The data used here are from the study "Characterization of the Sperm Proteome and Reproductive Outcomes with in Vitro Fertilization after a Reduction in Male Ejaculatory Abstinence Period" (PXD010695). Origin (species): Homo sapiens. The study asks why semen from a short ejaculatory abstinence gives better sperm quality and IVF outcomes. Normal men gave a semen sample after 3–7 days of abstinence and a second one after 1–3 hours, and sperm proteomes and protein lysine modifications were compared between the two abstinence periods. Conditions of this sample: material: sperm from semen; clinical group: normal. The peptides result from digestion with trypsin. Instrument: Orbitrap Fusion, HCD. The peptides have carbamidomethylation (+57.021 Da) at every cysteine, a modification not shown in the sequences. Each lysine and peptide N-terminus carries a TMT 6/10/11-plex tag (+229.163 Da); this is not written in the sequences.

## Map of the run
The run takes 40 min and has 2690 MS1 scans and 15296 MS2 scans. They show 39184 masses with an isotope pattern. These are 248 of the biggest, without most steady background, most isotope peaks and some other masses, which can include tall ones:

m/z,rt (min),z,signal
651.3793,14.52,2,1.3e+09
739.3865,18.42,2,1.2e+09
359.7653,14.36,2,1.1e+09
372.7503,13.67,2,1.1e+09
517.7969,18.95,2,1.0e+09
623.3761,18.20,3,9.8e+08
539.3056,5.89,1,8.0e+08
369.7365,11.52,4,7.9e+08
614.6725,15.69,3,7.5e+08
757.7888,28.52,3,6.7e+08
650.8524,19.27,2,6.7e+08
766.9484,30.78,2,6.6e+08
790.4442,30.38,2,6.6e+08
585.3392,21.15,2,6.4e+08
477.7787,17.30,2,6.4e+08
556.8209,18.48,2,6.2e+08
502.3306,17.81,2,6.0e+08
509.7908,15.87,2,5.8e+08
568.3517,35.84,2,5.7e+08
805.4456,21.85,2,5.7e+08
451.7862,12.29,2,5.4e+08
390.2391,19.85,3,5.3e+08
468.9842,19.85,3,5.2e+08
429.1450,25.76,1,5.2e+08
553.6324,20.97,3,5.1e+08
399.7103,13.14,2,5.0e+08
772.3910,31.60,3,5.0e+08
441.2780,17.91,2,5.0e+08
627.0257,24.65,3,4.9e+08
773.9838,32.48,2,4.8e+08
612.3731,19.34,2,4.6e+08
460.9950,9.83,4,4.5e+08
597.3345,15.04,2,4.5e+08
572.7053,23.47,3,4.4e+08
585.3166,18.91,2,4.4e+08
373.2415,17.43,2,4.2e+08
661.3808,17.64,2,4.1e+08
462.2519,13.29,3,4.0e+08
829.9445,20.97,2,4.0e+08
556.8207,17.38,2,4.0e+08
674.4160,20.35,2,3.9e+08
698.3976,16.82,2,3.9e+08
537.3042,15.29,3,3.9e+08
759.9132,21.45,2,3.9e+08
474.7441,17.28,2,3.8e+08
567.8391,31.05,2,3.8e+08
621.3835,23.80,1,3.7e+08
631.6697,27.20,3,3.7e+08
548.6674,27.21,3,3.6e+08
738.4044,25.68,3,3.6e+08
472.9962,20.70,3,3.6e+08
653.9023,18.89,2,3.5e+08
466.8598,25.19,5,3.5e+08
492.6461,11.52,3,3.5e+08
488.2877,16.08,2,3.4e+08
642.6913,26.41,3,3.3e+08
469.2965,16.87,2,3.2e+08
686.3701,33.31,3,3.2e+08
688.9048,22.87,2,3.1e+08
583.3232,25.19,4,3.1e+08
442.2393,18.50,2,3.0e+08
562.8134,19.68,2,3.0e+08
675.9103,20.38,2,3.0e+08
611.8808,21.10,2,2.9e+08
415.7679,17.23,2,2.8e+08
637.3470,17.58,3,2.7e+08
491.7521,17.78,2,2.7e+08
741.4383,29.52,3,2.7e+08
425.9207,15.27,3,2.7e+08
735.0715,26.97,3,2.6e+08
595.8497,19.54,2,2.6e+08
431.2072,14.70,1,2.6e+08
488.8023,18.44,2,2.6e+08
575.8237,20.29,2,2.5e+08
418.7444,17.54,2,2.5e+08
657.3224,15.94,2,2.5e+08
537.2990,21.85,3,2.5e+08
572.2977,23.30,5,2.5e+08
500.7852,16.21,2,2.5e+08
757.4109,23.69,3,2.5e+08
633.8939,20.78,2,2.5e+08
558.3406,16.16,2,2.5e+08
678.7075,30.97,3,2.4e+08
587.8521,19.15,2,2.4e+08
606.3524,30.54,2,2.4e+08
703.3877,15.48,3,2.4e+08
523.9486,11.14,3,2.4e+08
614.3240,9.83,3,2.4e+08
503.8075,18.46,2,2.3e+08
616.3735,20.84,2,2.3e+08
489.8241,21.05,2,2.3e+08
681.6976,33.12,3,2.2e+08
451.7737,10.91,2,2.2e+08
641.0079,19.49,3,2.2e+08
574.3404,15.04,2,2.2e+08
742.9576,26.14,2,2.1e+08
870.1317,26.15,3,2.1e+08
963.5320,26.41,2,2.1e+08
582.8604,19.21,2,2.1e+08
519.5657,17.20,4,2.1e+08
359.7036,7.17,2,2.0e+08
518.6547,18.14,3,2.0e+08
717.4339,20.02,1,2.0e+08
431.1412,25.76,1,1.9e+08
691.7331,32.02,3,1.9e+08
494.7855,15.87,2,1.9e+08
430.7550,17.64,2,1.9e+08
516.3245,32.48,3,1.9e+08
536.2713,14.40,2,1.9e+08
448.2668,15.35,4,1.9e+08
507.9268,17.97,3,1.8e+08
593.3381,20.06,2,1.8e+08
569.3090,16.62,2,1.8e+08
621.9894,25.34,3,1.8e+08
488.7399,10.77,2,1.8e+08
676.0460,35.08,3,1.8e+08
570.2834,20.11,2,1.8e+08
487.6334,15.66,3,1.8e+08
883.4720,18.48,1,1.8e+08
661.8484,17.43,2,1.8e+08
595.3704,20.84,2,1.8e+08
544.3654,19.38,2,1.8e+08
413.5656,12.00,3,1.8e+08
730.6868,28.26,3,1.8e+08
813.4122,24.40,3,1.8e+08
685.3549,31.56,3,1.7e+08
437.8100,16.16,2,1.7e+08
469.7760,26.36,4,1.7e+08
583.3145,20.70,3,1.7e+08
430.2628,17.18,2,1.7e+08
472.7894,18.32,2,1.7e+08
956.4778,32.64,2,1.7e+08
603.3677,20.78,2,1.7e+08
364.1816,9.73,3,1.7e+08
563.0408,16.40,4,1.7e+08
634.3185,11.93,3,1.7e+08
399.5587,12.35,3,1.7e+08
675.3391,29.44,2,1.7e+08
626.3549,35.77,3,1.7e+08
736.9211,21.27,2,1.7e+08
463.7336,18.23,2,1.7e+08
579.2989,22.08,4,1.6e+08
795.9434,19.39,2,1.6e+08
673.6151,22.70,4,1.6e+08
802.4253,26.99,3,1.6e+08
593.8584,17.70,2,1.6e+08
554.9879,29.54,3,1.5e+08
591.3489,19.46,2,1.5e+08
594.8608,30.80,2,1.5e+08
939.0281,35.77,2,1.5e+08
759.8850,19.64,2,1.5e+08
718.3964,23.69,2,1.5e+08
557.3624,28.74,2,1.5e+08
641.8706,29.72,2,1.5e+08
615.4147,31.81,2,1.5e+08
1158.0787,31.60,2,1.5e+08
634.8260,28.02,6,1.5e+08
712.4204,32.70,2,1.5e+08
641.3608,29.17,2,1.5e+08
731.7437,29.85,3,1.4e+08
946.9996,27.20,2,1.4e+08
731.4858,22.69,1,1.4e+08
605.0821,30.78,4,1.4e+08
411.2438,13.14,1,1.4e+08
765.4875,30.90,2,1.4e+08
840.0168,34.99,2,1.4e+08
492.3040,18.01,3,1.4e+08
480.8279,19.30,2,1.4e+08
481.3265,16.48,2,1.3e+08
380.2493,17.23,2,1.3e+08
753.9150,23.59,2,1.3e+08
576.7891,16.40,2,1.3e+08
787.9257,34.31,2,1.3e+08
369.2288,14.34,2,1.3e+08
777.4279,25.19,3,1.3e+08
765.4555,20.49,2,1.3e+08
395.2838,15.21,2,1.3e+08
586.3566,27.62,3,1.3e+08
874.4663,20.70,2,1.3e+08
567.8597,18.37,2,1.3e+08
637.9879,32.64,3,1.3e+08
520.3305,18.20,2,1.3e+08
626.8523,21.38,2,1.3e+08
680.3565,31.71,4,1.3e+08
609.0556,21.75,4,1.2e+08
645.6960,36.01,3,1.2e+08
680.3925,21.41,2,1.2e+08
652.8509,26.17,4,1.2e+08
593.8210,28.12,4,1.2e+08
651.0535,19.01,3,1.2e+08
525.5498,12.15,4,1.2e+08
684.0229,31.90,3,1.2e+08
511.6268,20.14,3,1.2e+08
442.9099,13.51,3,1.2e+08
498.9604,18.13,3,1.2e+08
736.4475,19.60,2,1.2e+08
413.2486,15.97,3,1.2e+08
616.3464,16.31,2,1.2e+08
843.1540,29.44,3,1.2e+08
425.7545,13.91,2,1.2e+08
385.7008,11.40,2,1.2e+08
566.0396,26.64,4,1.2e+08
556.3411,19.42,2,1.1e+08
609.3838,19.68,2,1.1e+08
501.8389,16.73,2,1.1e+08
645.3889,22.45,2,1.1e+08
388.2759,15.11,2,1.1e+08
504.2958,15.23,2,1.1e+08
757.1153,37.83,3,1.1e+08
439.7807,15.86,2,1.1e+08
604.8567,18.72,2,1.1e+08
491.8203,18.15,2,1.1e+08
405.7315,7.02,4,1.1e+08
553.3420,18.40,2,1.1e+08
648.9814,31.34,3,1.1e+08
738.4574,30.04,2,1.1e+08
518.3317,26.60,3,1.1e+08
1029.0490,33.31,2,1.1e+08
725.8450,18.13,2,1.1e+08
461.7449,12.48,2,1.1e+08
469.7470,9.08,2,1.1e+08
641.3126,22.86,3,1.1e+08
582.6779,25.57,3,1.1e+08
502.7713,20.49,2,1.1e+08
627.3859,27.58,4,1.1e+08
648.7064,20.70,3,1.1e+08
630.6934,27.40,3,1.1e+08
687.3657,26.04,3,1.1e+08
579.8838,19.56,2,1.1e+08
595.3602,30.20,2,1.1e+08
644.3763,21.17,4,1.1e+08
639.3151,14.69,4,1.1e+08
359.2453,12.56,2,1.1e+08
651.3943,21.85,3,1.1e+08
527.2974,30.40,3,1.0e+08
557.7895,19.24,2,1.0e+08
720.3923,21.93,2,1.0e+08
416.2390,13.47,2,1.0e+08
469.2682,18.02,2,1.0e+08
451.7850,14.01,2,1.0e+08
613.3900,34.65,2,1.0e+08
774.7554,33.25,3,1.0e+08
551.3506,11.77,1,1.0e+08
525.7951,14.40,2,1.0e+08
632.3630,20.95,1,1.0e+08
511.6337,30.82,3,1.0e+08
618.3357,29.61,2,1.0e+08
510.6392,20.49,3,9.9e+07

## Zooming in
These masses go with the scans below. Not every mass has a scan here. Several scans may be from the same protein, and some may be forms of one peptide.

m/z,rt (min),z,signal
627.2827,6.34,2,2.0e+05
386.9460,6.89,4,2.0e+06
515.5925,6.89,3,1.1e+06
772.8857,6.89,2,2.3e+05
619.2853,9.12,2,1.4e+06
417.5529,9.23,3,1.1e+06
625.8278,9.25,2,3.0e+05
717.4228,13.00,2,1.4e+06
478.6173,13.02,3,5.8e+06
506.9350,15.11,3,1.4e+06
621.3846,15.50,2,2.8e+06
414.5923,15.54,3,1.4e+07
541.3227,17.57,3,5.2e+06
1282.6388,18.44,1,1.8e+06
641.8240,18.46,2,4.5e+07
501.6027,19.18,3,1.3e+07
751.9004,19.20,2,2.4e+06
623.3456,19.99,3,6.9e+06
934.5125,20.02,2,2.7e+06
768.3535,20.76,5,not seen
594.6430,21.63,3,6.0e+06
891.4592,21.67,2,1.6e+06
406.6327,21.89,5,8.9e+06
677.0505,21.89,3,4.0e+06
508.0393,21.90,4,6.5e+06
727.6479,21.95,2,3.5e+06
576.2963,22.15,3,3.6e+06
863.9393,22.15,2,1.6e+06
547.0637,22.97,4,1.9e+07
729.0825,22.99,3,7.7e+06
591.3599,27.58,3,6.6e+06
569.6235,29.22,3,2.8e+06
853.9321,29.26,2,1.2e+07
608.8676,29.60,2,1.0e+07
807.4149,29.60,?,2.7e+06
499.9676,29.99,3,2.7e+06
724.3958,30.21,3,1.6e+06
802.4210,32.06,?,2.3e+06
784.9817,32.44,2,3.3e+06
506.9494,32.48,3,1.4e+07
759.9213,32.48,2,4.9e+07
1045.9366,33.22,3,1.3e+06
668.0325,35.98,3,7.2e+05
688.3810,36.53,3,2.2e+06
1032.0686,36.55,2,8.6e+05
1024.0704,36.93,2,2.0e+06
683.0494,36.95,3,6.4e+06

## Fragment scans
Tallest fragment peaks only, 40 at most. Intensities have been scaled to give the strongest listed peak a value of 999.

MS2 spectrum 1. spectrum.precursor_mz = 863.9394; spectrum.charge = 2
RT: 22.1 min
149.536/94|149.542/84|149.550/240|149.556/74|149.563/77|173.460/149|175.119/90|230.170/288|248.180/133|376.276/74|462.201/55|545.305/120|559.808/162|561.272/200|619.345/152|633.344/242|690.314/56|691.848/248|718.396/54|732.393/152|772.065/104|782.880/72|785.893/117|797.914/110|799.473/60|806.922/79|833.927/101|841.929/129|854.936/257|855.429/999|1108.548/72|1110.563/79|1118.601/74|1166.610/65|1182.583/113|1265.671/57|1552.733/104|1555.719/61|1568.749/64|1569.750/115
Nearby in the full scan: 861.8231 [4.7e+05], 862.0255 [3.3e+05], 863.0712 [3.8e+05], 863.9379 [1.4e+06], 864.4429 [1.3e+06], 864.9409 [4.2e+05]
Labelled peaks: 230.170 tag ion, 462.201 y4, 559.808 b6 2+, 561.272 b3, 633.344 b7 2+, 690.314 b4, 732.393 b9 2+, 797.914 b10 2+, 854.936 precursor-H2O 2+, 855.429 precursor-NH3 2+, 1118.601 b6, 1166.610 y8, 1265.671 b7
Peptide call: SEDEAKFPTMN
Match confidence: 0.99
Alternatives: none in contention
Source protein: Protein kinase C delta type (PRKCD, Q05655)

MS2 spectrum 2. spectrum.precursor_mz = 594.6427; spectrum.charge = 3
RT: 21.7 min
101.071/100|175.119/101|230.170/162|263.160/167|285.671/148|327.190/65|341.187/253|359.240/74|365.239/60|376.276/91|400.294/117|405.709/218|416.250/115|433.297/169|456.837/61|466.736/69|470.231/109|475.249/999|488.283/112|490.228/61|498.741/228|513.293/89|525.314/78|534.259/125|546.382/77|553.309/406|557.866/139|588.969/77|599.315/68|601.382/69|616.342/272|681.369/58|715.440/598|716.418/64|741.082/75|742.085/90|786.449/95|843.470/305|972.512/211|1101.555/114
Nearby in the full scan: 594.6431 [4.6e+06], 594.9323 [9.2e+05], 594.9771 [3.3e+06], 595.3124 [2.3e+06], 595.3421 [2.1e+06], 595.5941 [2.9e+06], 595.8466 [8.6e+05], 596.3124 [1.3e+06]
Labelled peaks: 101.071 imm(Q), 175.119 y1, 230.170 tag ion, 341.187 b3 2+, 359.240 y3, 405.709 b4 2+, 416.250 b1, 470.231 b5 2+, 488.283 y4, 490.228 b6-NH3 2+, 498.741 b6 2+, 525.314 a2, 534.259 b7 2+, 553.309 b2, 588.969 precursor-NH3 3+, 599.315 y5-NH3, 616.342 y5, 681.369 b3, 786.449 y7, 843.470 y8, 972.512 y9, 1101.555 y10
Peptide call: WHQEEGAVQEALR
Match confidence: 0.99
Alternatives: none in contention
Source protein: Testis-specific serine kinase substrate (TSKS, Q9UJT2)

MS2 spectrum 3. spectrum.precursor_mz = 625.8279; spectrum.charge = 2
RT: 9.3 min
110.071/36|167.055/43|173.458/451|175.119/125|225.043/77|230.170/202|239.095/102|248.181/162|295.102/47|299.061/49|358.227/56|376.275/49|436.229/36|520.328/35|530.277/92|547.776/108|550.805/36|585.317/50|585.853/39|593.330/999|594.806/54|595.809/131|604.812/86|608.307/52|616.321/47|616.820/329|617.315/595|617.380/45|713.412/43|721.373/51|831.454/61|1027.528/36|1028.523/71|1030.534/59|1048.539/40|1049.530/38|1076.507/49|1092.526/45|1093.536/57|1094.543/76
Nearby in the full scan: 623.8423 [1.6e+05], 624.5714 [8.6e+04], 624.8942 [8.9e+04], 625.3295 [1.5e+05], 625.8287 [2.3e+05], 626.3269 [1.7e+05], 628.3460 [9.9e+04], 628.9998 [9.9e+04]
Labelled peaks: 175.119 y1, 230.170 tag ion, 358.227 b1, 436.229 y3, 530.277 b3, 616.820 precursor-H2O 2+, 617.315 precursor-NH3 2+, 721.373 y5
Peptide call: QGDRENFR
Match confidence: 0.99
Alternatives: none in contention
Source protein: DDB1- and CUL4-associated factor 1 (DCAF1, Q9Y4B6)

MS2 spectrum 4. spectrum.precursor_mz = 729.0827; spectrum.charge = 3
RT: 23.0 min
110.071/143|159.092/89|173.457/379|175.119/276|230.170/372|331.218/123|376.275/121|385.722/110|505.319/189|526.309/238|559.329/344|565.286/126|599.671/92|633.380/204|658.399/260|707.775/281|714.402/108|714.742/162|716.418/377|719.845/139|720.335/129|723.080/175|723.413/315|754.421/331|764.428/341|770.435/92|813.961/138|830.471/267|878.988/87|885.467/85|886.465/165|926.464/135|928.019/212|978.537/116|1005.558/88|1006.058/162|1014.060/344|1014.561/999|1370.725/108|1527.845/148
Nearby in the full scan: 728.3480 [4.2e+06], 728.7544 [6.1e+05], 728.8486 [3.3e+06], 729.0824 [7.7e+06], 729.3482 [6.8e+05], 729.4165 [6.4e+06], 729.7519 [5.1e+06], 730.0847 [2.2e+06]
Labelled peaks: 110.071 imm(H), 175.119 y1, 230.170 tag ion, 331.218 b1, 526.309 y4, 559.329 b3, 658.399 b4, 716.418 b9 2+, 723.080 precursor-H2O 3+, 723.413 precursor-NH3 3+, 754.421 y6, 764.428 y11 2+, 813.961 y12 2+, 830.471 b11 2+, 926.464 y8, 928.019 y14 2+, 1006.058 b14 2+, 1527.845 y11
Peptide call: TVEVPFKGDVEHTIR
Match confidence: 0.99
Alternatives: none in contention
Source protein: GMP reductase 2 (GMPR2, Q9P2T1)

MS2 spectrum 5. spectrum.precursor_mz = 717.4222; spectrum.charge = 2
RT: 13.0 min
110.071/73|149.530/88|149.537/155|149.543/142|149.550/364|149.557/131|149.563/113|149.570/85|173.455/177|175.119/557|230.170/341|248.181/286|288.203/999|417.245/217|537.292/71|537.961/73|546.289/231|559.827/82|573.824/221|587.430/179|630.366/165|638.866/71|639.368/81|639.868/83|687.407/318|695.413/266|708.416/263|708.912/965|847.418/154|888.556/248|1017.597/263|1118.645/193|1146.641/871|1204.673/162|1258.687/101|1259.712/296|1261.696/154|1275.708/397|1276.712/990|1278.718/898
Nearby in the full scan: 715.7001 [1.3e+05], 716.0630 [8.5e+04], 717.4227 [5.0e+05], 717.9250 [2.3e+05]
Labelled peaks: 175.119 y1, 230.170 tag ion, 288.203 y2, 417.245 y3, 546.289 y4, 573.824 b6 2+, 587.430 b1, 630.366 b7 2+, 708.416 precursor-H2O 2+, 708.912 precursor-NH3 2+, 847.418 y7, 888.556 b4, 1017.597 b5, 1118.645 a6, 1146.641 b6
Peptide call: KATEEELR
Match confidence: 0.99
Alternatives: none in contention
Source protein: Adenylate kinase 9 (AK9, Q5TCS8)

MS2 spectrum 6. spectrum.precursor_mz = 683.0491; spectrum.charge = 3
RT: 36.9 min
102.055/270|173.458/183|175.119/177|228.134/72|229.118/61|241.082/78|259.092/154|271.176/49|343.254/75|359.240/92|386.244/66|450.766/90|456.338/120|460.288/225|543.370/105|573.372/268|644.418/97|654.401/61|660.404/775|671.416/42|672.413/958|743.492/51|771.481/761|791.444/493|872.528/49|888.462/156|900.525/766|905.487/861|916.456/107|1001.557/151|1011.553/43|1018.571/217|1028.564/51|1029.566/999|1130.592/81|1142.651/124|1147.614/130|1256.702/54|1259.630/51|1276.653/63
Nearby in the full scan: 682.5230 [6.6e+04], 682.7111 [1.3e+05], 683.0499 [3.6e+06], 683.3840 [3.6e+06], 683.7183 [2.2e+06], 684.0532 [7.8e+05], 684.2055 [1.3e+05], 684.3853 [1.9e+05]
Labelled peaks: 102.055 imm(E), 175.119 y1, 228.134 int LN, 229.118 int EV, 241.082 int EE-H2O, 259.092 int EE, 271.176 y2-NH3, 343.254 b1, 359.240 y3, 456.338 b2, 460.288 y4, 543.370 b3, 573.372 y5, 644.418 a4, 654.401 b4-H2O, 660.404 y6, 672.413 b4, 771.481 b5, 791.444 y7, 872.528 a6, 888.462 y8-NH3, 900.525 b6, 905.487 y8, 1011.553 b7-H2O, 1018.571 y9, 1029.566 b7, 1130.592 y10-NH3, 1142.651 b8, 1147.614 y10, 1256.702 b9, 1259.630 y11-NH3, 1276.653 y11
Peptide call: LLSEVEELNMSLTALR
Match confidence: 0.99
Alternatives: none in contention
Source protein: Tektin-4 (TEKT4, Q8WW24)

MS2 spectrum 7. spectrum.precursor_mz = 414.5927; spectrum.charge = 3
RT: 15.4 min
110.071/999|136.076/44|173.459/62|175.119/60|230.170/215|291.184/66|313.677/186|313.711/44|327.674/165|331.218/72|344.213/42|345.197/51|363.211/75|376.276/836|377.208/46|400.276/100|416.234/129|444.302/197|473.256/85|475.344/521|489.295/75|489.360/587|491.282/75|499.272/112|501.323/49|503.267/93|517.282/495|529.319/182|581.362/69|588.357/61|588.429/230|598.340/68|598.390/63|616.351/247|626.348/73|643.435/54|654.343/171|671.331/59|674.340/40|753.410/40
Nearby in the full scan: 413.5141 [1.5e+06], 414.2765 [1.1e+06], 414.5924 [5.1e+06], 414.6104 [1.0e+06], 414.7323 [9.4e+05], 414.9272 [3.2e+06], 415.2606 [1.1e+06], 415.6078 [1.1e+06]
Labelled peaks: 110.071 imm(H), 230.170 tag ion, 313.711 y3 2+, 376.276 y1, 377.208 b5 2+, 400.276 b2, 489.360 y2, 501.323 a3, 529.319 b3, 588.357 a4, 598.340 b4-H2O, 616.351 b4, 753.410 b5
Peptide call: GLESHIK
Match confidence: 0.95
Alternatives: none in contention
Source protein: Protein Njmu-R1 (C17orf75, Q9HAS0)

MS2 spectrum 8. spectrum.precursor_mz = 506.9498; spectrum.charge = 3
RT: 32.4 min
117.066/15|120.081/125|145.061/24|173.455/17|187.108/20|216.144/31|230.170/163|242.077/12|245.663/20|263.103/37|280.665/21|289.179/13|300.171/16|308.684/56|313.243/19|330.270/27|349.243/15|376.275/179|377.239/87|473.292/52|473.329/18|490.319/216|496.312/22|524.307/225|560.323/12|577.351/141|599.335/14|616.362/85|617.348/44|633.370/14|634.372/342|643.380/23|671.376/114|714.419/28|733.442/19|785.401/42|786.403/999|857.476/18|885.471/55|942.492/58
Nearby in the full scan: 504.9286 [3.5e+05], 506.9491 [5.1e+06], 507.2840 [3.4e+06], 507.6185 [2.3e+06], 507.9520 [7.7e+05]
Labelled peaks: 117.066 int GS-CO, 120.081 imm(F), 145.061 int GS, 230.170 tag ion, 245.663 y2 2+, 263.103 int FD, 280.665 y3-NH3 2+, 289.179 y3 2+, 308.684 y4-H2O 2+, 349.243 a1, 376.275 y1, 377.239 b1, 473.292 y2-NH3, 490.319 y2, 496.312 a2, 524.307 b2, 560.323 y3-NH3, 577.351 y3, 616.362 y4-H2O, 617.348 y4-NH3, 634.372 y4, 643.380 a3, 671.376 b3, 733.442 y5, 786.403 b4, 857.476 a5, 885.471 b5, 942.492 b6
Peptide call: FFFDVGSNK
Match confidence: 0.99
Alternatives: none in contention
Source protein: Transcriptional activator protein Pur-alpha (PURA, Q00577)

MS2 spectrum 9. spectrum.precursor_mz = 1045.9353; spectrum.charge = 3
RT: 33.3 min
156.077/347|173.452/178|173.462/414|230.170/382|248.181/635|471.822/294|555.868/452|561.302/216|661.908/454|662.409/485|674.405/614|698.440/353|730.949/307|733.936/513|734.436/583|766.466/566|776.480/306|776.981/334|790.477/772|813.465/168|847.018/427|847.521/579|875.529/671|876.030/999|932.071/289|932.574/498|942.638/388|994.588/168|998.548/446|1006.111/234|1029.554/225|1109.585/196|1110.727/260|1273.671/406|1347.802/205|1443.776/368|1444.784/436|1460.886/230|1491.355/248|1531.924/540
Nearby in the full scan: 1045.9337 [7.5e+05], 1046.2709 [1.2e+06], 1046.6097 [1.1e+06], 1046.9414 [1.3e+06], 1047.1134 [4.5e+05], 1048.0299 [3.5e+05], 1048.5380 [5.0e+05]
Labelled peaks: no ion series assigned
Peptide call: no confident match

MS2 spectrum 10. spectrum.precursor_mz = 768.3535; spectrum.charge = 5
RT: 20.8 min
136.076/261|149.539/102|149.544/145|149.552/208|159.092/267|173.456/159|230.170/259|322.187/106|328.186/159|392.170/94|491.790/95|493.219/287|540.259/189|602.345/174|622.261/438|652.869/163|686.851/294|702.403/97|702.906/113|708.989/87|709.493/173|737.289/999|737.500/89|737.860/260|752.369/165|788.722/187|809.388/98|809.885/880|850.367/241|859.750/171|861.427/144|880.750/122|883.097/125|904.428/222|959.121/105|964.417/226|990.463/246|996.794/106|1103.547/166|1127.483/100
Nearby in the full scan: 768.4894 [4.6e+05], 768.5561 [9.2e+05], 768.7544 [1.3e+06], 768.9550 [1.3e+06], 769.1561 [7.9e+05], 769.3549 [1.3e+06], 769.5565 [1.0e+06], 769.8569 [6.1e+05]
Labelled peaks: 136.076 imm(Y), 159.092 imm(W), 230.170 tag ion, 392.170 y3, 491.790 b4 2+, 493.219 y4, 540.259 b9 3+, 622.261 y5, 686.851 b7 2+, 737.289 y6, 752.369 b8 2+, 788.722 b13 3+, 809.885 b9 2+, 850.367 y7, 880.750 b15 3+, 904.428 b16 3+, 964.417 y8, 996.794 b18 3+, 1127.483 y9
Peptide call: EHKETCEMDWSDKM(+15.99)EAYNIDETCGR
Match confidence: 0.98
Alternatives: none in contention
Source protein: Tektin-4 (TEKT4, Q8WW24)

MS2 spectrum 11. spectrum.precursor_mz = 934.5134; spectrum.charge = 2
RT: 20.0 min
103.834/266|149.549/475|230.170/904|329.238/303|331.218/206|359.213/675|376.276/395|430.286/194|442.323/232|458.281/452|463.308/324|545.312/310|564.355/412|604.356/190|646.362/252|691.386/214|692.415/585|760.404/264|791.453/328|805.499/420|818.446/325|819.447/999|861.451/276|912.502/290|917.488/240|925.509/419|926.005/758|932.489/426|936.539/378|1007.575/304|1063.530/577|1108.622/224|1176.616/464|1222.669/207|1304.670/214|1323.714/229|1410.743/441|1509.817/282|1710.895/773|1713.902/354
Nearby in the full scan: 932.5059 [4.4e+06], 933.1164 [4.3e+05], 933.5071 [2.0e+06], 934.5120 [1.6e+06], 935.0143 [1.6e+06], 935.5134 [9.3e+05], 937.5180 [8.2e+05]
Labelled peaks: 230.170 tag ion, 331.218 a1, 359.213 b1, 376.276 y1, 430.286 a2, 458.281 b2, 463.308 y2, 545.312 b3, 564.355 y3, 646.362 b4, 692.415 y4, 760.404 b5, 805.499 y5, 861.451 b6, 925.509 precursor-H2O 2+, 926.005 precursor-NH3 2+, 932.489 b7, 936.539 y6, 1007.575 y7, 1063.530 b8, 1108.622 y8, 1176.616 b9, 1222.669 y9, 1304.670 b10, 1323.714 y10, 1410.743 y11, 1509.817 y12
Peptide call: EVSTNTAMIQTSK
Match confidence: 0.99
Alternatives: none in contention
Source protein: Keratin, type I cytoskeletal 13 (KRT13, P13646) (or a close relative), a common contaminant

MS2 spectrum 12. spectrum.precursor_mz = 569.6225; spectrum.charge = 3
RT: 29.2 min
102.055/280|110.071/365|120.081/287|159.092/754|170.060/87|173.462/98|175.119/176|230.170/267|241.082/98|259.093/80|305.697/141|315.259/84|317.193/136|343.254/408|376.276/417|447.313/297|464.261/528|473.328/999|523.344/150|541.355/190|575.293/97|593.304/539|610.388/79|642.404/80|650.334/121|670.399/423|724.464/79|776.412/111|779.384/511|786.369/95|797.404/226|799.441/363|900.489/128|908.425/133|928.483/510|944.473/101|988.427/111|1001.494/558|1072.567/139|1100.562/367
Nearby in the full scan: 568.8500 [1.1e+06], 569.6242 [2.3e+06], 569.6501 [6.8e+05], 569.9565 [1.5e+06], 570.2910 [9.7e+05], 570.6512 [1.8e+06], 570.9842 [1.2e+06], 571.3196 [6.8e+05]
Labelled peaks: 102.055 imm(E), 120.081 imm(F), 159.092 imm(W), 175.119 y1, 230.170 tag ion, 241.082 int EE-H2O, 259.093 int EE, 315.259 a1, 317.193 y3, 343.254 b1, 464.261 y4, 523.344 b3-H2O, 541.355 b3, 575.293 y5-H2O, 593.304 y5, 642.404 a4, 670.399 b4, 779.384 y6, 799.441 b5, 900.489 a6, 908.425 y7, 928.483 b6
Peptide call: LPTEEEWEFAAR
Match confidence: 0.99
Alternatives: none in contention
Source protein: Inactive C-alpha-formylglycine-generating enzyme 2 (SUMF2, Q8NBJ7)

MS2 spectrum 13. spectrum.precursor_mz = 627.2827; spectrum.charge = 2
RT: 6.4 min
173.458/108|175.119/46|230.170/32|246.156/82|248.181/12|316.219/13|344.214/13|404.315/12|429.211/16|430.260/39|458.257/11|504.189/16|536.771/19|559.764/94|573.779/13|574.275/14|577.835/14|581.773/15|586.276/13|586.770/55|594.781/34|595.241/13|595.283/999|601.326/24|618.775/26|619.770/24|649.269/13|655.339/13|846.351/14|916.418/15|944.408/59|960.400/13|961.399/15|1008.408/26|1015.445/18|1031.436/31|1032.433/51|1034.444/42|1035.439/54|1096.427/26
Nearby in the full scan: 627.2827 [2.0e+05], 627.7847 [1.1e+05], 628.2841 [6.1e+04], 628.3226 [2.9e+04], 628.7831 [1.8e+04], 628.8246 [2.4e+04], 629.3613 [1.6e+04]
Labelled peaks: 175.119 y1, 230.170 tag ion, 246.156 y2, 316.219 a1, 344.214 b1, 430.260 a2, 458.257 b2, 595.283 precursor-CH4SO 2+, 618.775 precursor-NH3 2+, 649.269 y5, 655.339 b4-CH4SO, 846.351 y7-CH4SO, 944.408 b6-CH4SO, 1008.408 b6, 1015.445 b7-CH4SO
Peptide call: NNM(+15.99)NCEAR
Match confidence: 0.90
Alternatives: none in contention
Source protein: Protein Njmu-R1 (C17orf75, Q9HAS0)

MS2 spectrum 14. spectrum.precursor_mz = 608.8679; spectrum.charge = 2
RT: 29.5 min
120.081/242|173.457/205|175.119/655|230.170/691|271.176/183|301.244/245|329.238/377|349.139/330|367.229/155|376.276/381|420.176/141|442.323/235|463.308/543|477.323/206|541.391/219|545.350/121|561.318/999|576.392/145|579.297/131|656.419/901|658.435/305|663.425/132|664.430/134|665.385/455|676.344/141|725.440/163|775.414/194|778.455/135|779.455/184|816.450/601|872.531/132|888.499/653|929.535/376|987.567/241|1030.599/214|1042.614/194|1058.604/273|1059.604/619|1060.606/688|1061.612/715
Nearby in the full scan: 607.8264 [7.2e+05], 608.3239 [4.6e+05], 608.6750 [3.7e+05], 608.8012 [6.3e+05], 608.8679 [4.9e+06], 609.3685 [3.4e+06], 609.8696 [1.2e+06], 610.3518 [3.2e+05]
Labelled peaks: 175.119 y1, 230.170 tag ion, 271.176 y2-NH3, 301.244 a1, 329.238 b1, 442.323 b2, 541.391 b3, 561.318 y4, 656.419 b4, 676.344 y5, 775.414 y6, 816.450 b5, 888.499 y7, 929.535 b6, 1042.614 b7
Peptide call: VLVDCILR
Match confidence: 0.99
Alternatives: none in contention
Source protein: Tektin-4 (TEKT4, Q8WW24)

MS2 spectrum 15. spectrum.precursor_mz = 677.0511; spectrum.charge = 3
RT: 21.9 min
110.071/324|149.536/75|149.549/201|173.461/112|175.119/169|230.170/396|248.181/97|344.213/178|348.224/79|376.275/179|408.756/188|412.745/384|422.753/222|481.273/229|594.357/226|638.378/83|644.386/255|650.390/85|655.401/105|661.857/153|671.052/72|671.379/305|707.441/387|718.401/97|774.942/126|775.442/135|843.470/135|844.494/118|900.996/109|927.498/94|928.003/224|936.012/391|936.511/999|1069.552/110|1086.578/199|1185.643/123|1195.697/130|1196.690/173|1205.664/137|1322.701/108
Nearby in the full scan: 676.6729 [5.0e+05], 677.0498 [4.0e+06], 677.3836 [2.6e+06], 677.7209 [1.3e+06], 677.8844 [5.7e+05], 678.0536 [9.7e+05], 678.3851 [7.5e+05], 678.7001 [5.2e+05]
Labelled peaks: 110.071 imm(H), 175.119 y1, 230.170 tag ion, 344.213 b1, 348.224 y3 2+, 412.745 y4 2+, 422.753 b5 2+, 481.273 b2, 594.357 b3, 661.857 y8 2+, 671.052 precursor-H2O 3+, 671.379 precursor-NH3 3+, 707.441 b4, 718.401 y9 2+, 774.942 y10 2+, 775.442 y10 2+ M+1, 843.470 y11 2+, 844.494 b5, 1069.552 y6-NH3, 1086.578 y6, 1185.643 y7, 1205.664 b8, 1322.701 y8
Peptide call: NHLLHVFDEYKR
Match confidence: 0.99
Alternatives: none in contention
Source protein: Annexin A4 (ANXA4, P09525)

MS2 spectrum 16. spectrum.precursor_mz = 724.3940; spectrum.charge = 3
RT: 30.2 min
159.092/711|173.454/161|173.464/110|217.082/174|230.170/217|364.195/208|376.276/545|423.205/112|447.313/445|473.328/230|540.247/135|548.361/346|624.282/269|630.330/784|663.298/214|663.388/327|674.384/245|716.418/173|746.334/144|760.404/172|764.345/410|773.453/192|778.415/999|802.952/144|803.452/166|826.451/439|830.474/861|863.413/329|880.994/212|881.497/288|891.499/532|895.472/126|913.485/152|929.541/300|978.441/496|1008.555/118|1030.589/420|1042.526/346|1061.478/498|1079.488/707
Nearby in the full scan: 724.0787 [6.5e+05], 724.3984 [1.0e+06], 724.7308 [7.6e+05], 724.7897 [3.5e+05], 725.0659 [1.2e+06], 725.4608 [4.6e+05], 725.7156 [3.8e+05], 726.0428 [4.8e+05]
Labelled peaks: 230.170 tag ion, 630.330 b4, 674.384 y6, 773.453 y7, 826.451 b6, 830.474 y8, 895.472 b7-H2O, 913.485 b7, 929.541 y9, 1030.589 y10, 1042.526 b8
Peptide call: AAEEPVSEVTVGVSVLAER
Match confidence: 0.99
Alternatives: none in contention
Source protein: Protein kinase C delta type (PRKCD, Q05655)

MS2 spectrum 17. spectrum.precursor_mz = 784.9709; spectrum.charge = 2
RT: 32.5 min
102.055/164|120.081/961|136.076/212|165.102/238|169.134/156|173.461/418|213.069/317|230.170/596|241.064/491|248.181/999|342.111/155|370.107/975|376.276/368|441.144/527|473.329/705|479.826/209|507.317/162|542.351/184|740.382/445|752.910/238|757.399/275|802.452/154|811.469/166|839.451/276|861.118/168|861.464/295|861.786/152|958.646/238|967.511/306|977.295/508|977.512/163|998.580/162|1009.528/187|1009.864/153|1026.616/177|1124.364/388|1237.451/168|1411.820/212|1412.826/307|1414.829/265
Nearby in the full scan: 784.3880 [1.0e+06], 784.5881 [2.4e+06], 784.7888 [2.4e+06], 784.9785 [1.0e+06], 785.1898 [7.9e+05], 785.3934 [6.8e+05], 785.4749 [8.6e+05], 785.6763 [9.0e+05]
Labelled peaks: no ion series assigned
Peptide call: none found

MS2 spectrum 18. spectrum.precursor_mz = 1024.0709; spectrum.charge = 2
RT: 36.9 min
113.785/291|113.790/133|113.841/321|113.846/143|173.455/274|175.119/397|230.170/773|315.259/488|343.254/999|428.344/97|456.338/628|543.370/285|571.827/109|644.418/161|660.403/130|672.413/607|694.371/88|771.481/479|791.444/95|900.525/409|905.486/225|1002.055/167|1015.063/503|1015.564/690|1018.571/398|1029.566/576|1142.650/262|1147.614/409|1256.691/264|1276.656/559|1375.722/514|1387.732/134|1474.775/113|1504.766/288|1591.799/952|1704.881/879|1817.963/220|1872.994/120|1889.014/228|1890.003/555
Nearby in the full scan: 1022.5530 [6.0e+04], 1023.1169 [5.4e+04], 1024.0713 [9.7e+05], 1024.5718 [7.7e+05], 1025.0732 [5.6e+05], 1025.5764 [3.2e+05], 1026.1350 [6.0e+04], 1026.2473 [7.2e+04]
The same neutral mass as scan 6, in a different charge state and at about the same time. Shared peaks include that scan's b9, y1, y6, y7, y8, y9, y10 and y11.
Labelled peaks: 175.119 y1, 230.170 tag ion, 315.259 a1, 343.254 b1, 428.344 a2, 456.338 b2, 543.370 b3, 644.418 a4, 660.403 y6, 672.413 b4, 771.481 b5, 791.444 y7, 900.525 b6, 905.486 y8, 1015.063 precursor-H2O 2+, 1015.564 precursor-NH3 2+, 1018.571 y9, 1029.566 b7, 1142.650 b8, 1147.614 y10, 1256.691 b9, 1276.656 y11, 1375.722 y12, 1387.732 b10, 1474.775 b11, 1504.766 y13, 1591.799 y14, 1704.881 y15
Peptide call: LLSEVEELNMSLTALR
Match confidence: 0.99
Alternatives: none in contention
Source protein: Tektin-4 (TEKT4, Q8WW24)

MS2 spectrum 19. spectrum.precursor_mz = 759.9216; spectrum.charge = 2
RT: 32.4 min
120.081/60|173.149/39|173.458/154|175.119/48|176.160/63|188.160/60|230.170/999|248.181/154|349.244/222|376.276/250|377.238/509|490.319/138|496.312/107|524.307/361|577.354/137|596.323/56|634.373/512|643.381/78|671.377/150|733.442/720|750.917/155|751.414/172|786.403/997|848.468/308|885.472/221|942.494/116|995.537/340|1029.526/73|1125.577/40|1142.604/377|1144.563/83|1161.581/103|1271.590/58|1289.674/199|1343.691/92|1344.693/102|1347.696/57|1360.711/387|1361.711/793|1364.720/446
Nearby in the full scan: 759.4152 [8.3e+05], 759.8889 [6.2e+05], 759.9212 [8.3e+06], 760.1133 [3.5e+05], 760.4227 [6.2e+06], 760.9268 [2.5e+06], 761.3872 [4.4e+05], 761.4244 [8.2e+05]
The same neutral mass as scan 8, at another charge and at about the same time. The peaks in common include that scan's b4, b5, b6, y1, y2, y3, y4 and y5.
Labelled peaks: 120.081 imm(F), 230.170 tag ion, 349.244 a1, 376.276 y1, 377.238 b1, 490.319 y2, 496.312 a2, 524.307 b2, 577.354 y3, 634.373 y4, 643.381 a3, 671.377 b3, 733.442 y5, 750.917 precursor-H2O 2+, 751.414 precursor-NH3 2+, 786.403 b4, 848.468 y6, 885.472 b5, 942.494 b6, 995.537 y7, 1029.526 b7, 1142.604 y8
Peptide call: FFFDVGSNK
Match confidence: 0.99
Alternatives: none in contention
Source protein: Transcriptional activator protein Pur-alpha (PURA, Q00577)

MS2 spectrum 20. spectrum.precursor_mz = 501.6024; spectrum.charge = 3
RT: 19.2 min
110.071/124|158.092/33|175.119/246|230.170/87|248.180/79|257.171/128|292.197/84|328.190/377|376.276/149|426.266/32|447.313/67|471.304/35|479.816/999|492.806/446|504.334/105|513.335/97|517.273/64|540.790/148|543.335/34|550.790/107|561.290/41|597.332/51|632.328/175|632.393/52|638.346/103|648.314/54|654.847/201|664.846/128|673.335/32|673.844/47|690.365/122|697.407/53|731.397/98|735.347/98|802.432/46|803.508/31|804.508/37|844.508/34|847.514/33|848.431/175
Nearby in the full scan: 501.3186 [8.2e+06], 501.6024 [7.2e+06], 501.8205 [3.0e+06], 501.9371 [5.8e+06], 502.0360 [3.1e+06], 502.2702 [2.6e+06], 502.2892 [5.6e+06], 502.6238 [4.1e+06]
Labelled peaks: 158.092 y1-NH3, 175.119 y1, 230.170 tag ion, 328.190 b4 2+, 426.266 b2-NH3, 517.273 y4, 550.790 b8 2+, 638.346 b4-NH3, 648.314 y5, 664.846 b10 2+, 735.347 y6, 848.431 y7
Peptide call: RGPDLSMNLDR
Match confidence: 0.99
Alternatives: none in contention
Source protein: Testis-specific serine kinase substrate (TSKS, Q9UJT2)

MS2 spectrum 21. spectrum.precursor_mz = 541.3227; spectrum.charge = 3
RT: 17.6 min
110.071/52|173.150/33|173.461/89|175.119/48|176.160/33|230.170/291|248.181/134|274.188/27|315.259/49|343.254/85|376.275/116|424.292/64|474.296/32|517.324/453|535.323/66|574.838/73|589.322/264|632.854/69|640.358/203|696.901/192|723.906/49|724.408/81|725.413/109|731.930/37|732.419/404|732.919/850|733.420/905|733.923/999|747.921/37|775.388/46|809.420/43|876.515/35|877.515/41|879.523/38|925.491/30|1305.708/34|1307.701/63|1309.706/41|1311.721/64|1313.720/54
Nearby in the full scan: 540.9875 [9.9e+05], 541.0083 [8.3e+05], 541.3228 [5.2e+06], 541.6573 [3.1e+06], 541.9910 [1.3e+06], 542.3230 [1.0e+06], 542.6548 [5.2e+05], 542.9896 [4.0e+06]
Labelled peaks: 230.170 tag ion, 315.259 a1, 343.254 b1, 376.275 y1, 424.292 y3 2+, 474.296 b2, 517.324 y5 2+, 535.323 precursor-H2O 3+, 574.838 y6 2+, 589.322 b3, 640.358 y7 2+, 775.388 b5
Peptide call: LMDGENKK
Match confidence: 0.99
Alternatives: none in contention
Source protein: Neurotrypsin (PRSS12, P56730)

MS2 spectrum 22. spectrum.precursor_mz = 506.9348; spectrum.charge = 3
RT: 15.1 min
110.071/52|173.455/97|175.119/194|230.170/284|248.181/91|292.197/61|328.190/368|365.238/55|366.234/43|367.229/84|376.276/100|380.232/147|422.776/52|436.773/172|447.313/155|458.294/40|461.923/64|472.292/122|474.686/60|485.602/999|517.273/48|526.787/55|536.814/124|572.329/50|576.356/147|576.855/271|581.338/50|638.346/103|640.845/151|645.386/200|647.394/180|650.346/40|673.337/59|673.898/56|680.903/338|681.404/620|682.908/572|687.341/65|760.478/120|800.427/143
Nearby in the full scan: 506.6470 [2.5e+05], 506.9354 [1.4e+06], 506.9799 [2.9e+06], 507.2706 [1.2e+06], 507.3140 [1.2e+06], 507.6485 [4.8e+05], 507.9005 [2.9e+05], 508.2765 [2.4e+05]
Against scan 20, this peptide measures about 16.00 Da heavier. The peaks in common include scan 20's b4 2+, y1 and y4.
Labelled peaks: 175.119 y1, 230.170 tag ion, 328.190 b4 2+, 485.602 precursor-CH4SO 3+, 517.273 y4, 638.346 b4-NH3, 687.341 y6-CH4SO, 800.427 y7-CH4SO
Peptide call: RGPDLSM(+15.99)NLDR
Match confidence: 0.90
Alternatives: none in contention
Source protein: Testis-specific serine kinase substrate (TSKS, Q9UJT2)

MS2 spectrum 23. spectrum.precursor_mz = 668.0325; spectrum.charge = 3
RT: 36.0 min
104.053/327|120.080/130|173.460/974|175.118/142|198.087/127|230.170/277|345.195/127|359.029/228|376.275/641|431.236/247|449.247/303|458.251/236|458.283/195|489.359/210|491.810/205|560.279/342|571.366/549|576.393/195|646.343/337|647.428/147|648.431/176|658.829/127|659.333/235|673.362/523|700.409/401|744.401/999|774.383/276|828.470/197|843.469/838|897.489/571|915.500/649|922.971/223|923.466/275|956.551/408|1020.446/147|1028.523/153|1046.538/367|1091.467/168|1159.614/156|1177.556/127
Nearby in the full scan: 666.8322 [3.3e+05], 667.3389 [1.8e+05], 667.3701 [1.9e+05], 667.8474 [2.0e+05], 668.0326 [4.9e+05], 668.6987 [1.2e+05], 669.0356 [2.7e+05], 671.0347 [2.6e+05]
Labelled peaks: 104.053 imm(M), 175.118 y1, 230.170 tag ion, 345.195 b1, 431.236 y4, 458.283 b2, 560.279 y5, 571.366 b3, 673.362 y6, 700.409 b4, 744.401 y7, 828.470 b5, 843.469 y8, 897.489 b6-H2O, 915.500 b6, 956.551 y9, 1028.523 b7-H2O, 1046.538 b7, 1159.614 b8
Peptide call: DLIEQSMLVALEQAGR
Match confidence: 0.99
Alternatives: none in contention
Source protein: OTU domain-containing protein 7B (OTUD7B, Q6GQQ9)

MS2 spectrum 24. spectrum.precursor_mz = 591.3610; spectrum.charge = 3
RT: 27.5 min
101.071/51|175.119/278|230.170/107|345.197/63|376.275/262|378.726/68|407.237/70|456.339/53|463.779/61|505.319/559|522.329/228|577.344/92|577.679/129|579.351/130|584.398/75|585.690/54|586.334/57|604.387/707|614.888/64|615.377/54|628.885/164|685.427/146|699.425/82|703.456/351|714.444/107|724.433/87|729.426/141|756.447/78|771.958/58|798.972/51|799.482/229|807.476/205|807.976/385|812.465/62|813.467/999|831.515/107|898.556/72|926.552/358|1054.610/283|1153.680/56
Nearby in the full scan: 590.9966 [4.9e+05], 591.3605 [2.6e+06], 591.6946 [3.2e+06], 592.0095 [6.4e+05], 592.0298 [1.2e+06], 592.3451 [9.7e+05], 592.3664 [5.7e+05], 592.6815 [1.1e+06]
Labelled peaks: 175.119 y1, 230.170 tag ion, 345.197 b1, 522.329 b5 2+, 579.351 b6 2+, 585.690 precursor-NH3 3+, 615.377 y5, 628.885 b7 2+, 685.427 b8 2+, 714.444 y10 2+, 729.426 y6, 799.482 b10 2+
Peptide call: DLKLDNVLLDR
Match confidence: 0.99
Alternatives: none in contention
Source protein: Protein kinase C delta type (PRKCD, Q05655)

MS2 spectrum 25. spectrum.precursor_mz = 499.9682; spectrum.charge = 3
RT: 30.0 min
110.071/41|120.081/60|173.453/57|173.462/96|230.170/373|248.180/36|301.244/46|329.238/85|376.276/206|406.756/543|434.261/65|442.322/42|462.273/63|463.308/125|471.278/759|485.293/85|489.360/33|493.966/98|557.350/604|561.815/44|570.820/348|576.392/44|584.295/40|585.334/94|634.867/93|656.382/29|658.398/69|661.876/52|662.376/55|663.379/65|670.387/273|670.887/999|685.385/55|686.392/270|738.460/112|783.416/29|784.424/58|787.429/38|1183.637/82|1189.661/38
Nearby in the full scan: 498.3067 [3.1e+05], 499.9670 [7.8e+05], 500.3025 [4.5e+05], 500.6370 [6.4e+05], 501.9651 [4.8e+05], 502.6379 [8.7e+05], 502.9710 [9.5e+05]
Labelled peaks: no ion series assigned
Peptide call: not identified

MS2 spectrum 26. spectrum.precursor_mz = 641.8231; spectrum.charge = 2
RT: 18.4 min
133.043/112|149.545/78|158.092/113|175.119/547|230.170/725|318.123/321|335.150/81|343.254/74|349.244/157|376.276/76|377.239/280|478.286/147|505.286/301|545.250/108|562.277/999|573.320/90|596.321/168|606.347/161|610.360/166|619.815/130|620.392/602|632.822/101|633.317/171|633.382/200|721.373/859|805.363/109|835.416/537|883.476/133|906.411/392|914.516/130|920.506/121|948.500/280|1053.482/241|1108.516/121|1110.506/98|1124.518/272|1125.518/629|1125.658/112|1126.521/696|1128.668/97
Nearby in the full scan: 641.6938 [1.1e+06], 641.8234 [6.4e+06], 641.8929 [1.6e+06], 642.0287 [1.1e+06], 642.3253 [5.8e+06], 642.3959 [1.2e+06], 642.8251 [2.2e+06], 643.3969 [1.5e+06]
Labelled peaks: 133.043 imm(C(cam)), 158.092 y1-NH3, 175.119 y1, 230.170 tag ion, 318.123 y2-NH3, 335.150 y2, 349.244 a1, 377.239 b1, 478.286 b2, 545.250 y4-NH3, 562.277 y4, 606.347 b3, 632.822 precursor-H2O 2+, 633.317 precursor-NH3 2+, 721.373 b4, 805.363 y6, 835.416 b5, 906.411 y7, 920.506 a6, 948.500 b6
Peptide call: FTQDNLCR
Match confidence: 0.99
Alternatives: none in contention
Source protein: Tektin-4 (TEKT4, Q8WW24)

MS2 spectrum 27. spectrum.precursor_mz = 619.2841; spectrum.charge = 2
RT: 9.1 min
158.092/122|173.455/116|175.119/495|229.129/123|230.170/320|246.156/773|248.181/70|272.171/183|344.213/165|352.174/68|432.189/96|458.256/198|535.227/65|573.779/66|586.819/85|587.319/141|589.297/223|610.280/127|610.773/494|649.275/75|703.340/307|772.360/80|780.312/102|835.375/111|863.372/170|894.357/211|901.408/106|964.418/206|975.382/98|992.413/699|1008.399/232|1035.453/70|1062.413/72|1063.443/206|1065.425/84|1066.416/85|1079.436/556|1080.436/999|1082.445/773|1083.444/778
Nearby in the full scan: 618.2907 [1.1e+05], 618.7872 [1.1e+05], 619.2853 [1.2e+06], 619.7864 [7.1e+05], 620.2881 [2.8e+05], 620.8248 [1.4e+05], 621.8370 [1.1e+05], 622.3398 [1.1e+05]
Against scan 13, this peptide measures about 16.00 Da lighter. The peaks in common include scan 13's b1, b2, y1, y2 and y5. Shifted by that mass: that scan's b6 to 992.413.
Labelled peaks: 158.092 y1-NH3, 175.119 y1, 229.129 y2-NH3, 230.170 tag ion, 246.156 y2, 344.213 b1, 458.256 b2, 535.227 y4, 589.297 b3, 610.280 precursor-H2O 2+, 610.773 precursor-NH3 2+, 649.275 y5, 703.340 b4, 780.312 y6, 835.375 a5, 863.372 b5, 894.357 y7, 964.418 a6, 975.382 b6-NH3, 992.413 b6, 1035.453 a7, 1063.443 b7
Peptide call: NNMNCEAR
Match confidence: 0.99
Alternatives: none in contention
Source protein: Protein Njmu-R1 (C17orf75, Q9HAS0)

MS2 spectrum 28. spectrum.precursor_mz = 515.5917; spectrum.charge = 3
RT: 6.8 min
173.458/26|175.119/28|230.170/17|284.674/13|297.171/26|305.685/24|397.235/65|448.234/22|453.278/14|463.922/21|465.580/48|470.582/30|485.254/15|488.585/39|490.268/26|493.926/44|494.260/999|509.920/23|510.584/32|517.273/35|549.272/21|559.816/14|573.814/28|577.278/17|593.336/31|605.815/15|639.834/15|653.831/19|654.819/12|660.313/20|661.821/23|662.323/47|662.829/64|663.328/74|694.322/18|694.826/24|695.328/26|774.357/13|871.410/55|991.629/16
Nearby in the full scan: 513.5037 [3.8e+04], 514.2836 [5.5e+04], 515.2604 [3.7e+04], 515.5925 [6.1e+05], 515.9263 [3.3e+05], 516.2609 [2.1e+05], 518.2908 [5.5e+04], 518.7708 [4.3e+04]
Labelled peaks: 175.119 y1, 230.170 tag ion, 297.171 b3-NH3 2+, 305.685 b3 2+, 448.234 y3, 494.260 precursor-CH4SO 3+, 509.920 precursor-NH3 3+, 549.272 b7 2+, 577.278 y4, 593.336 b3-NH3, 605.815 b8 2+, 660.313 y5-CH4SO, 774.357 y6-CH4SO, 871.410 y7-CH4SO
Peptide call: SHRPNM(+15.99)ELCR
Match confidence: 0.90
Alternatives: none in contention
Source protein: Tektin-4 (TEKT4, Q8WW24)

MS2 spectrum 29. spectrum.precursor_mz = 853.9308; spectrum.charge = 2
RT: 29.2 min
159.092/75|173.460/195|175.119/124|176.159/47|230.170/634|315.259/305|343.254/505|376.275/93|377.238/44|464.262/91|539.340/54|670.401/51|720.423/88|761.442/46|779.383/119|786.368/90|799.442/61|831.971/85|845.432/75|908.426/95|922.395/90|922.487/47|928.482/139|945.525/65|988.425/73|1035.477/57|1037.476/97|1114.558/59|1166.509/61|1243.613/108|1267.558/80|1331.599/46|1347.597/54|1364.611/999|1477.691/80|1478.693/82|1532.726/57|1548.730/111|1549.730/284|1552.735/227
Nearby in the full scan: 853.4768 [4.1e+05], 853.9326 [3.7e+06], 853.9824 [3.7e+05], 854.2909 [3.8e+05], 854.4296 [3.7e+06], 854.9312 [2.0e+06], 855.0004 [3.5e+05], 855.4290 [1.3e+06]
The same neutral mass as scan 12, in a different charge state and at about the same time. Recurring here: scan 12's b1, b4, b5, b6, y1, y4, y6 and y7.
Labelled peaks: 159.092 imm(W), 175.119 y1, 230.170 tag ion, 315.259 a1, 343.254 b1, 464.262 y4, 670.401 b4, 779.383 y6, 799.442 b5, 908.426 y7, 928.482 b6, 1037.476 y8, 1114.558 b7, 1166.509 y9, 1243.613 b8, 1267.558 y10, 1347.597 y11-NH3, 1364.611 y11
Peptide call: LPTEEEWEFAAR
Match confidence: 0.99
Alternatives: none in contention
Source protein: Inactive C-alpha-formylglycine-generating enzyme 2 (SUMF2, Q8NBJ7)

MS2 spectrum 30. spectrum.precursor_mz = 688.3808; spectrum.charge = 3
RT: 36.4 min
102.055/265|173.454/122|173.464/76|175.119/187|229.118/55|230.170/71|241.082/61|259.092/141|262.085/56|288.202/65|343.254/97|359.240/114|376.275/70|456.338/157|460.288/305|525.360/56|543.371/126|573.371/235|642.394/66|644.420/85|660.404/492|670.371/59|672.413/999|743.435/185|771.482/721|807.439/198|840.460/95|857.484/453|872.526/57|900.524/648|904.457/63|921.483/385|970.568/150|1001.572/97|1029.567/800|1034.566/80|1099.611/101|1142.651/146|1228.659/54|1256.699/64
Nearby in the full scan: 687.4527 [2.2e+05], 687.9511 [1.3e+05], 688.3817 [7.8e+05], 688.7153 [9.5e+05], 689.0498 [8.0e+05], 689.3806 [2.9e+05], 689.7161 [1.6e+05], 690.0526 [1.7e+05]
Relative to scan 18, this peptide measures about 15.99 Da heavier. Recurring here: that scan's b4, b5, b6, b7, b8, b9, y1 and y6. Moved by the same mass: that scan's y7 to 807.439, y8 to 921.483, y9 to 1034.566.
Labelled peaks: 102.055 imm(E), 175.119 y1, 229.118 int EV, 230.170 tag ion, 241.082 int EE-H2O, 259.092 int EE, 262.085 int NM(+15.99), 288.202 y2, 343.254 b1, 359.240 y3, 456.338 b2, 460.288 y4, 525.360 b3-H2O, 543.371 b3, 573.371 y5, 642.394 y6-H2O, 644.420 a4, 660.404 y6, 672.413 b4, 771.482 b5, 807.439 y7, 857.484 y8-CH4SO, 872.526 a6, 900.524 b6, 904.457 y8-NH3, 921.483 y8, 970.568 y9-CH4SO, 1001.572 a7, 1029.567 b7, 1034.566 y9, 1099.611 y10-CH4SO, 1142.651 b8, 1228.659 y11-CH4SO, 1256.699 b9
Peptide call: LLSEVEELNM(+15.99)SLTALR
Match confidence: 0.99
Alternatives: none in contention
Source protein: Tektin-4 (TEKT4, Q8WW24)

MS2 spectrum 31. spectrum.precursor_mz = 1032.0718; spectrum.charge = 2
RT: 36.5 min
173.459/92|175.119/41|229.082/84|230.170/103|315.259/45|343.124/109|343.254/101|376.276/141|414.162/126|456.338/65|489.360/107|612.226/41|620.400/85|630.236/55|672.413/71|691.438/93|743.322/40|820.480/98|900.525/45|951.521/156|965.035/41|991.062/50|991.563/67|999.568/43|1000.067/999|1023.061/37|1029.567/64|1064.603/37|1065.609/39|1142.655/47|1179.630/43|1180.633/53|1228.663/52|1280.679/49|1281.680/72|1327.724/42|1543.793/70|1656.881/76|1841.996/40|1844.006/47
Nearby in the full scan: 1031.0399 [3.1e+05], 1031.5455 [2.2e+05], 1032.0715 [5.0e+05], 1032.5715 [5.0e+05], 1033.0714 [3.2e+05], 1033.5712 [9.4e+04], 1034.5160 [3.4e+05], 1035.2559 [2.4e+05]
Same neutral mass as scan 30, in a different charge state and at about the same time. Shared peaks include that scan's b1, b2, b4, b6, b7, b8 and y1.
Labelled peaks: 175.119 y1, 230.170 tag ion, 315.259 a1, 343.254 b1, 456.338 b2, 672.413 b4, 900.525 b6, 1000.067 precursor-CH4SO 2+, 1023.061 precursor-H2O 2+, 1029.567 b7, 1142.655 b8, 1327.724 y12-CH4SO, 1543.793 y14-CH4SO, 1656.881 y15-CH4SO
Peptide call: LLSEVEELNM(+15.99)SLTALR
Match confidence: 0.90
Alternatives: none in contention
Source protein: Tektin-4 (TEKT4, Q8WW24)

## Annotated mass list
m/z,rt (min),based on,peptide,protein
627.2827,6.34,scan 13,NNM(+15.99)NCEAR,C17orf75
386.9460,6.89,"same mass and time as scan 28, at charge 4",SHRPNM(+15.99)ELCR,TEKT4
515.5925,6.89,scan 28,SHRPNM(+15.99)ELCR,TEKT4
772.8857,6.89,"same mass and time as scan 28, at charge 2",SHRPNM(+15.99)ELCR,TEKT4
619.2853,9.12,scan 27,NNMNCEAR,C17orf75
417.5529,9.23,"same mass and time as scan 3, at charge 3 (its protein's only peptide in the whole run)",QGDRENFR,DCAF1 (rests on one peptide)
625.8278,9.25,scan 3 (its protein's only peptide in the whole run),QGDRENFR,DCAF1 (rests on one peptide)
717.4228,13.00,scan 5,KATEEELR,AK9
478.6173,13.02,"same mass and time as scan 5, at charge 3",KATEEELR,AK9
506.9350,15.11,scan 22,RGPDLSM(+15.99)NLDR,TSKS
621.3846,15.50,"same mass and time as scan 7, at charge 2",GLESHIK,C17orf75
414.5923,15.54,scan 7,GLESHIK,C17orf75
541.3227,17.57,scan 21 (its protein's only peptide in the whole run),LMDGENKK,PRSS12 (rests on one peptide)
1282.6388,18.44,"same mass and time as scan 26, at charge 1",FTQDNLCR,TEKT4
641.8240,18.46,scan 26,FTQDNLCR,TEKT4
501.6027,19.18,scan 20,RGPDLSMNLDR,TSKS
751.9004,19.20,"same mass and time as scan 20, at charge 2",RGPDLSMNLDR,TSKS
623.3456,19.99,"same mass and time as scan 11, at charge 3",EVSTNTAMIQTSK,"KRT13 (or a close relative), a contaminant"
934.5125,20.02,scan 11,EVSTNTAMIQTSK,"KRT13 (or a close relative), a contaminant"
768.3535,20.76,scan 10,EHKETCEMDWSDKM(+15.99)EAYNIDETCGR,TEKT4
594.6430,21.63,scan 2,WHQEEGAVQEALR,TSKS
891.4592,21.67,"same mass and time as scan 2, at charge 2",WHQEEGAVQEALR,TSKS
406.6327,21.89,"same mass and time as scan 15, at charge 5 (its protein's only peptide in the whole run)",NHLLHVFDEYKR,ANXA4 (rests on one peptide)
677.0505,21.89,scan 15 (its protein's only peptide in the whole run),NHLLHVFDEYKR,ANXA4 (rests on one peptide)
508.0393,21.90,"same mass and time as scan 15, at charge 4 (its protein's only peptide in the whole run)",NHLLHVFDEYKR,ANXA4 (rests on one peptide)
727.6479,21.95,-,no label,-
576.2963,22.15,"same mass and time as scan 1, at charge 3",SEDEAKFPTMN,PRKCD
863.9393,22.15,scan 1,SEDEAKFPTMN,PRKCD
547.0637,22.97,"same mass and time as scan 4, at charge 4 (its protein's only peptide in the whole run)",TVEVPFKGDVEHTIR,GMPR2 (rests on one peptide)
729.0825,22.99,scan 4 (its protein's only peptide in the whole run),TVEVPFKGDVEHTIR,GMPR2 (rests on one peptide)
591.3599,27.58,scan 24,DLKLDNVLLDR,PRKCD
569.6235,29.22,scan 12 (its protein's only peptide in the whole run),LPTEEEWEFAAR,SUMF2 (rests on one peptide)
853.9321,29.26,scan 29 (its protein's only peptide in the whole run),LPTEEEWEFAAR,SUMF2 (rests on one peptide)
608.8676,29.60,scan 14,VLVDCILR,TEKT4
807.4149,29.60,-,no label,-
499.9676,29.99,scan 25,no label,-
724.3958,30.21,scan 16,AAEEPVSEVTVGVSVLAER,PRKCD
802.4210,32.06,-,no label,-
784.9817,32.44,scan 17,no label,-
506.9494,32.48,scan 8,FFFDVGSNK,PURA
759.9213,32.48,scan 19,FFFDVGSNK,PURA
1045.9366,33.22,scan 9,no label,-
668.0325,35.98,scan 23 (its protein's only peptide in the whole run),DLIEQSMLVALEQAGR,OTUD7B (rests on one peptide)
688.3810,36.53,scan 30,LLSEVEELNM(+15.99)SLTALR,TEKT4
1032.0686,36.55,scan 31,LLSEVEELNM(+15.99)SLTALR,TEKT4
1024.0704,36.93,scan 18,LLSEVEELNMSLTALR,TEKT4
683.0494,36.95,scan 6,LLSEVEELNMSLTALR,TEKT4

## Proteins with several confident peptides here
- Scans 1, 16 and 24: 3 peptides of Protein kinase C delta type (PRKCD, Q05655). These scans cover residues 76-94, 133-143 and 473-483 of its 676 residues.
- Scans 2, 20 and 22: 2 peptides of Testis-specific serine kinase substrate (TSKS, Q9UJT2). These scans cover residues 341-353 and 433-443 of its 592 residues.
- Scans 6, 10, 14, 18, 26, 28, 30 and 31: 5 peptides of Tektin-4 (TEKT4, Q8WW24). These scans cover residues 194-218, 248-255, 268-275, 349-358 and 365-380 of its 435 residues.
- Scans 7, 13 and 27: 2 peptides of Protein Njmu-R1 (C17orf75, Q9HAS0). These scans cover residues 178-192 of its 396 residues.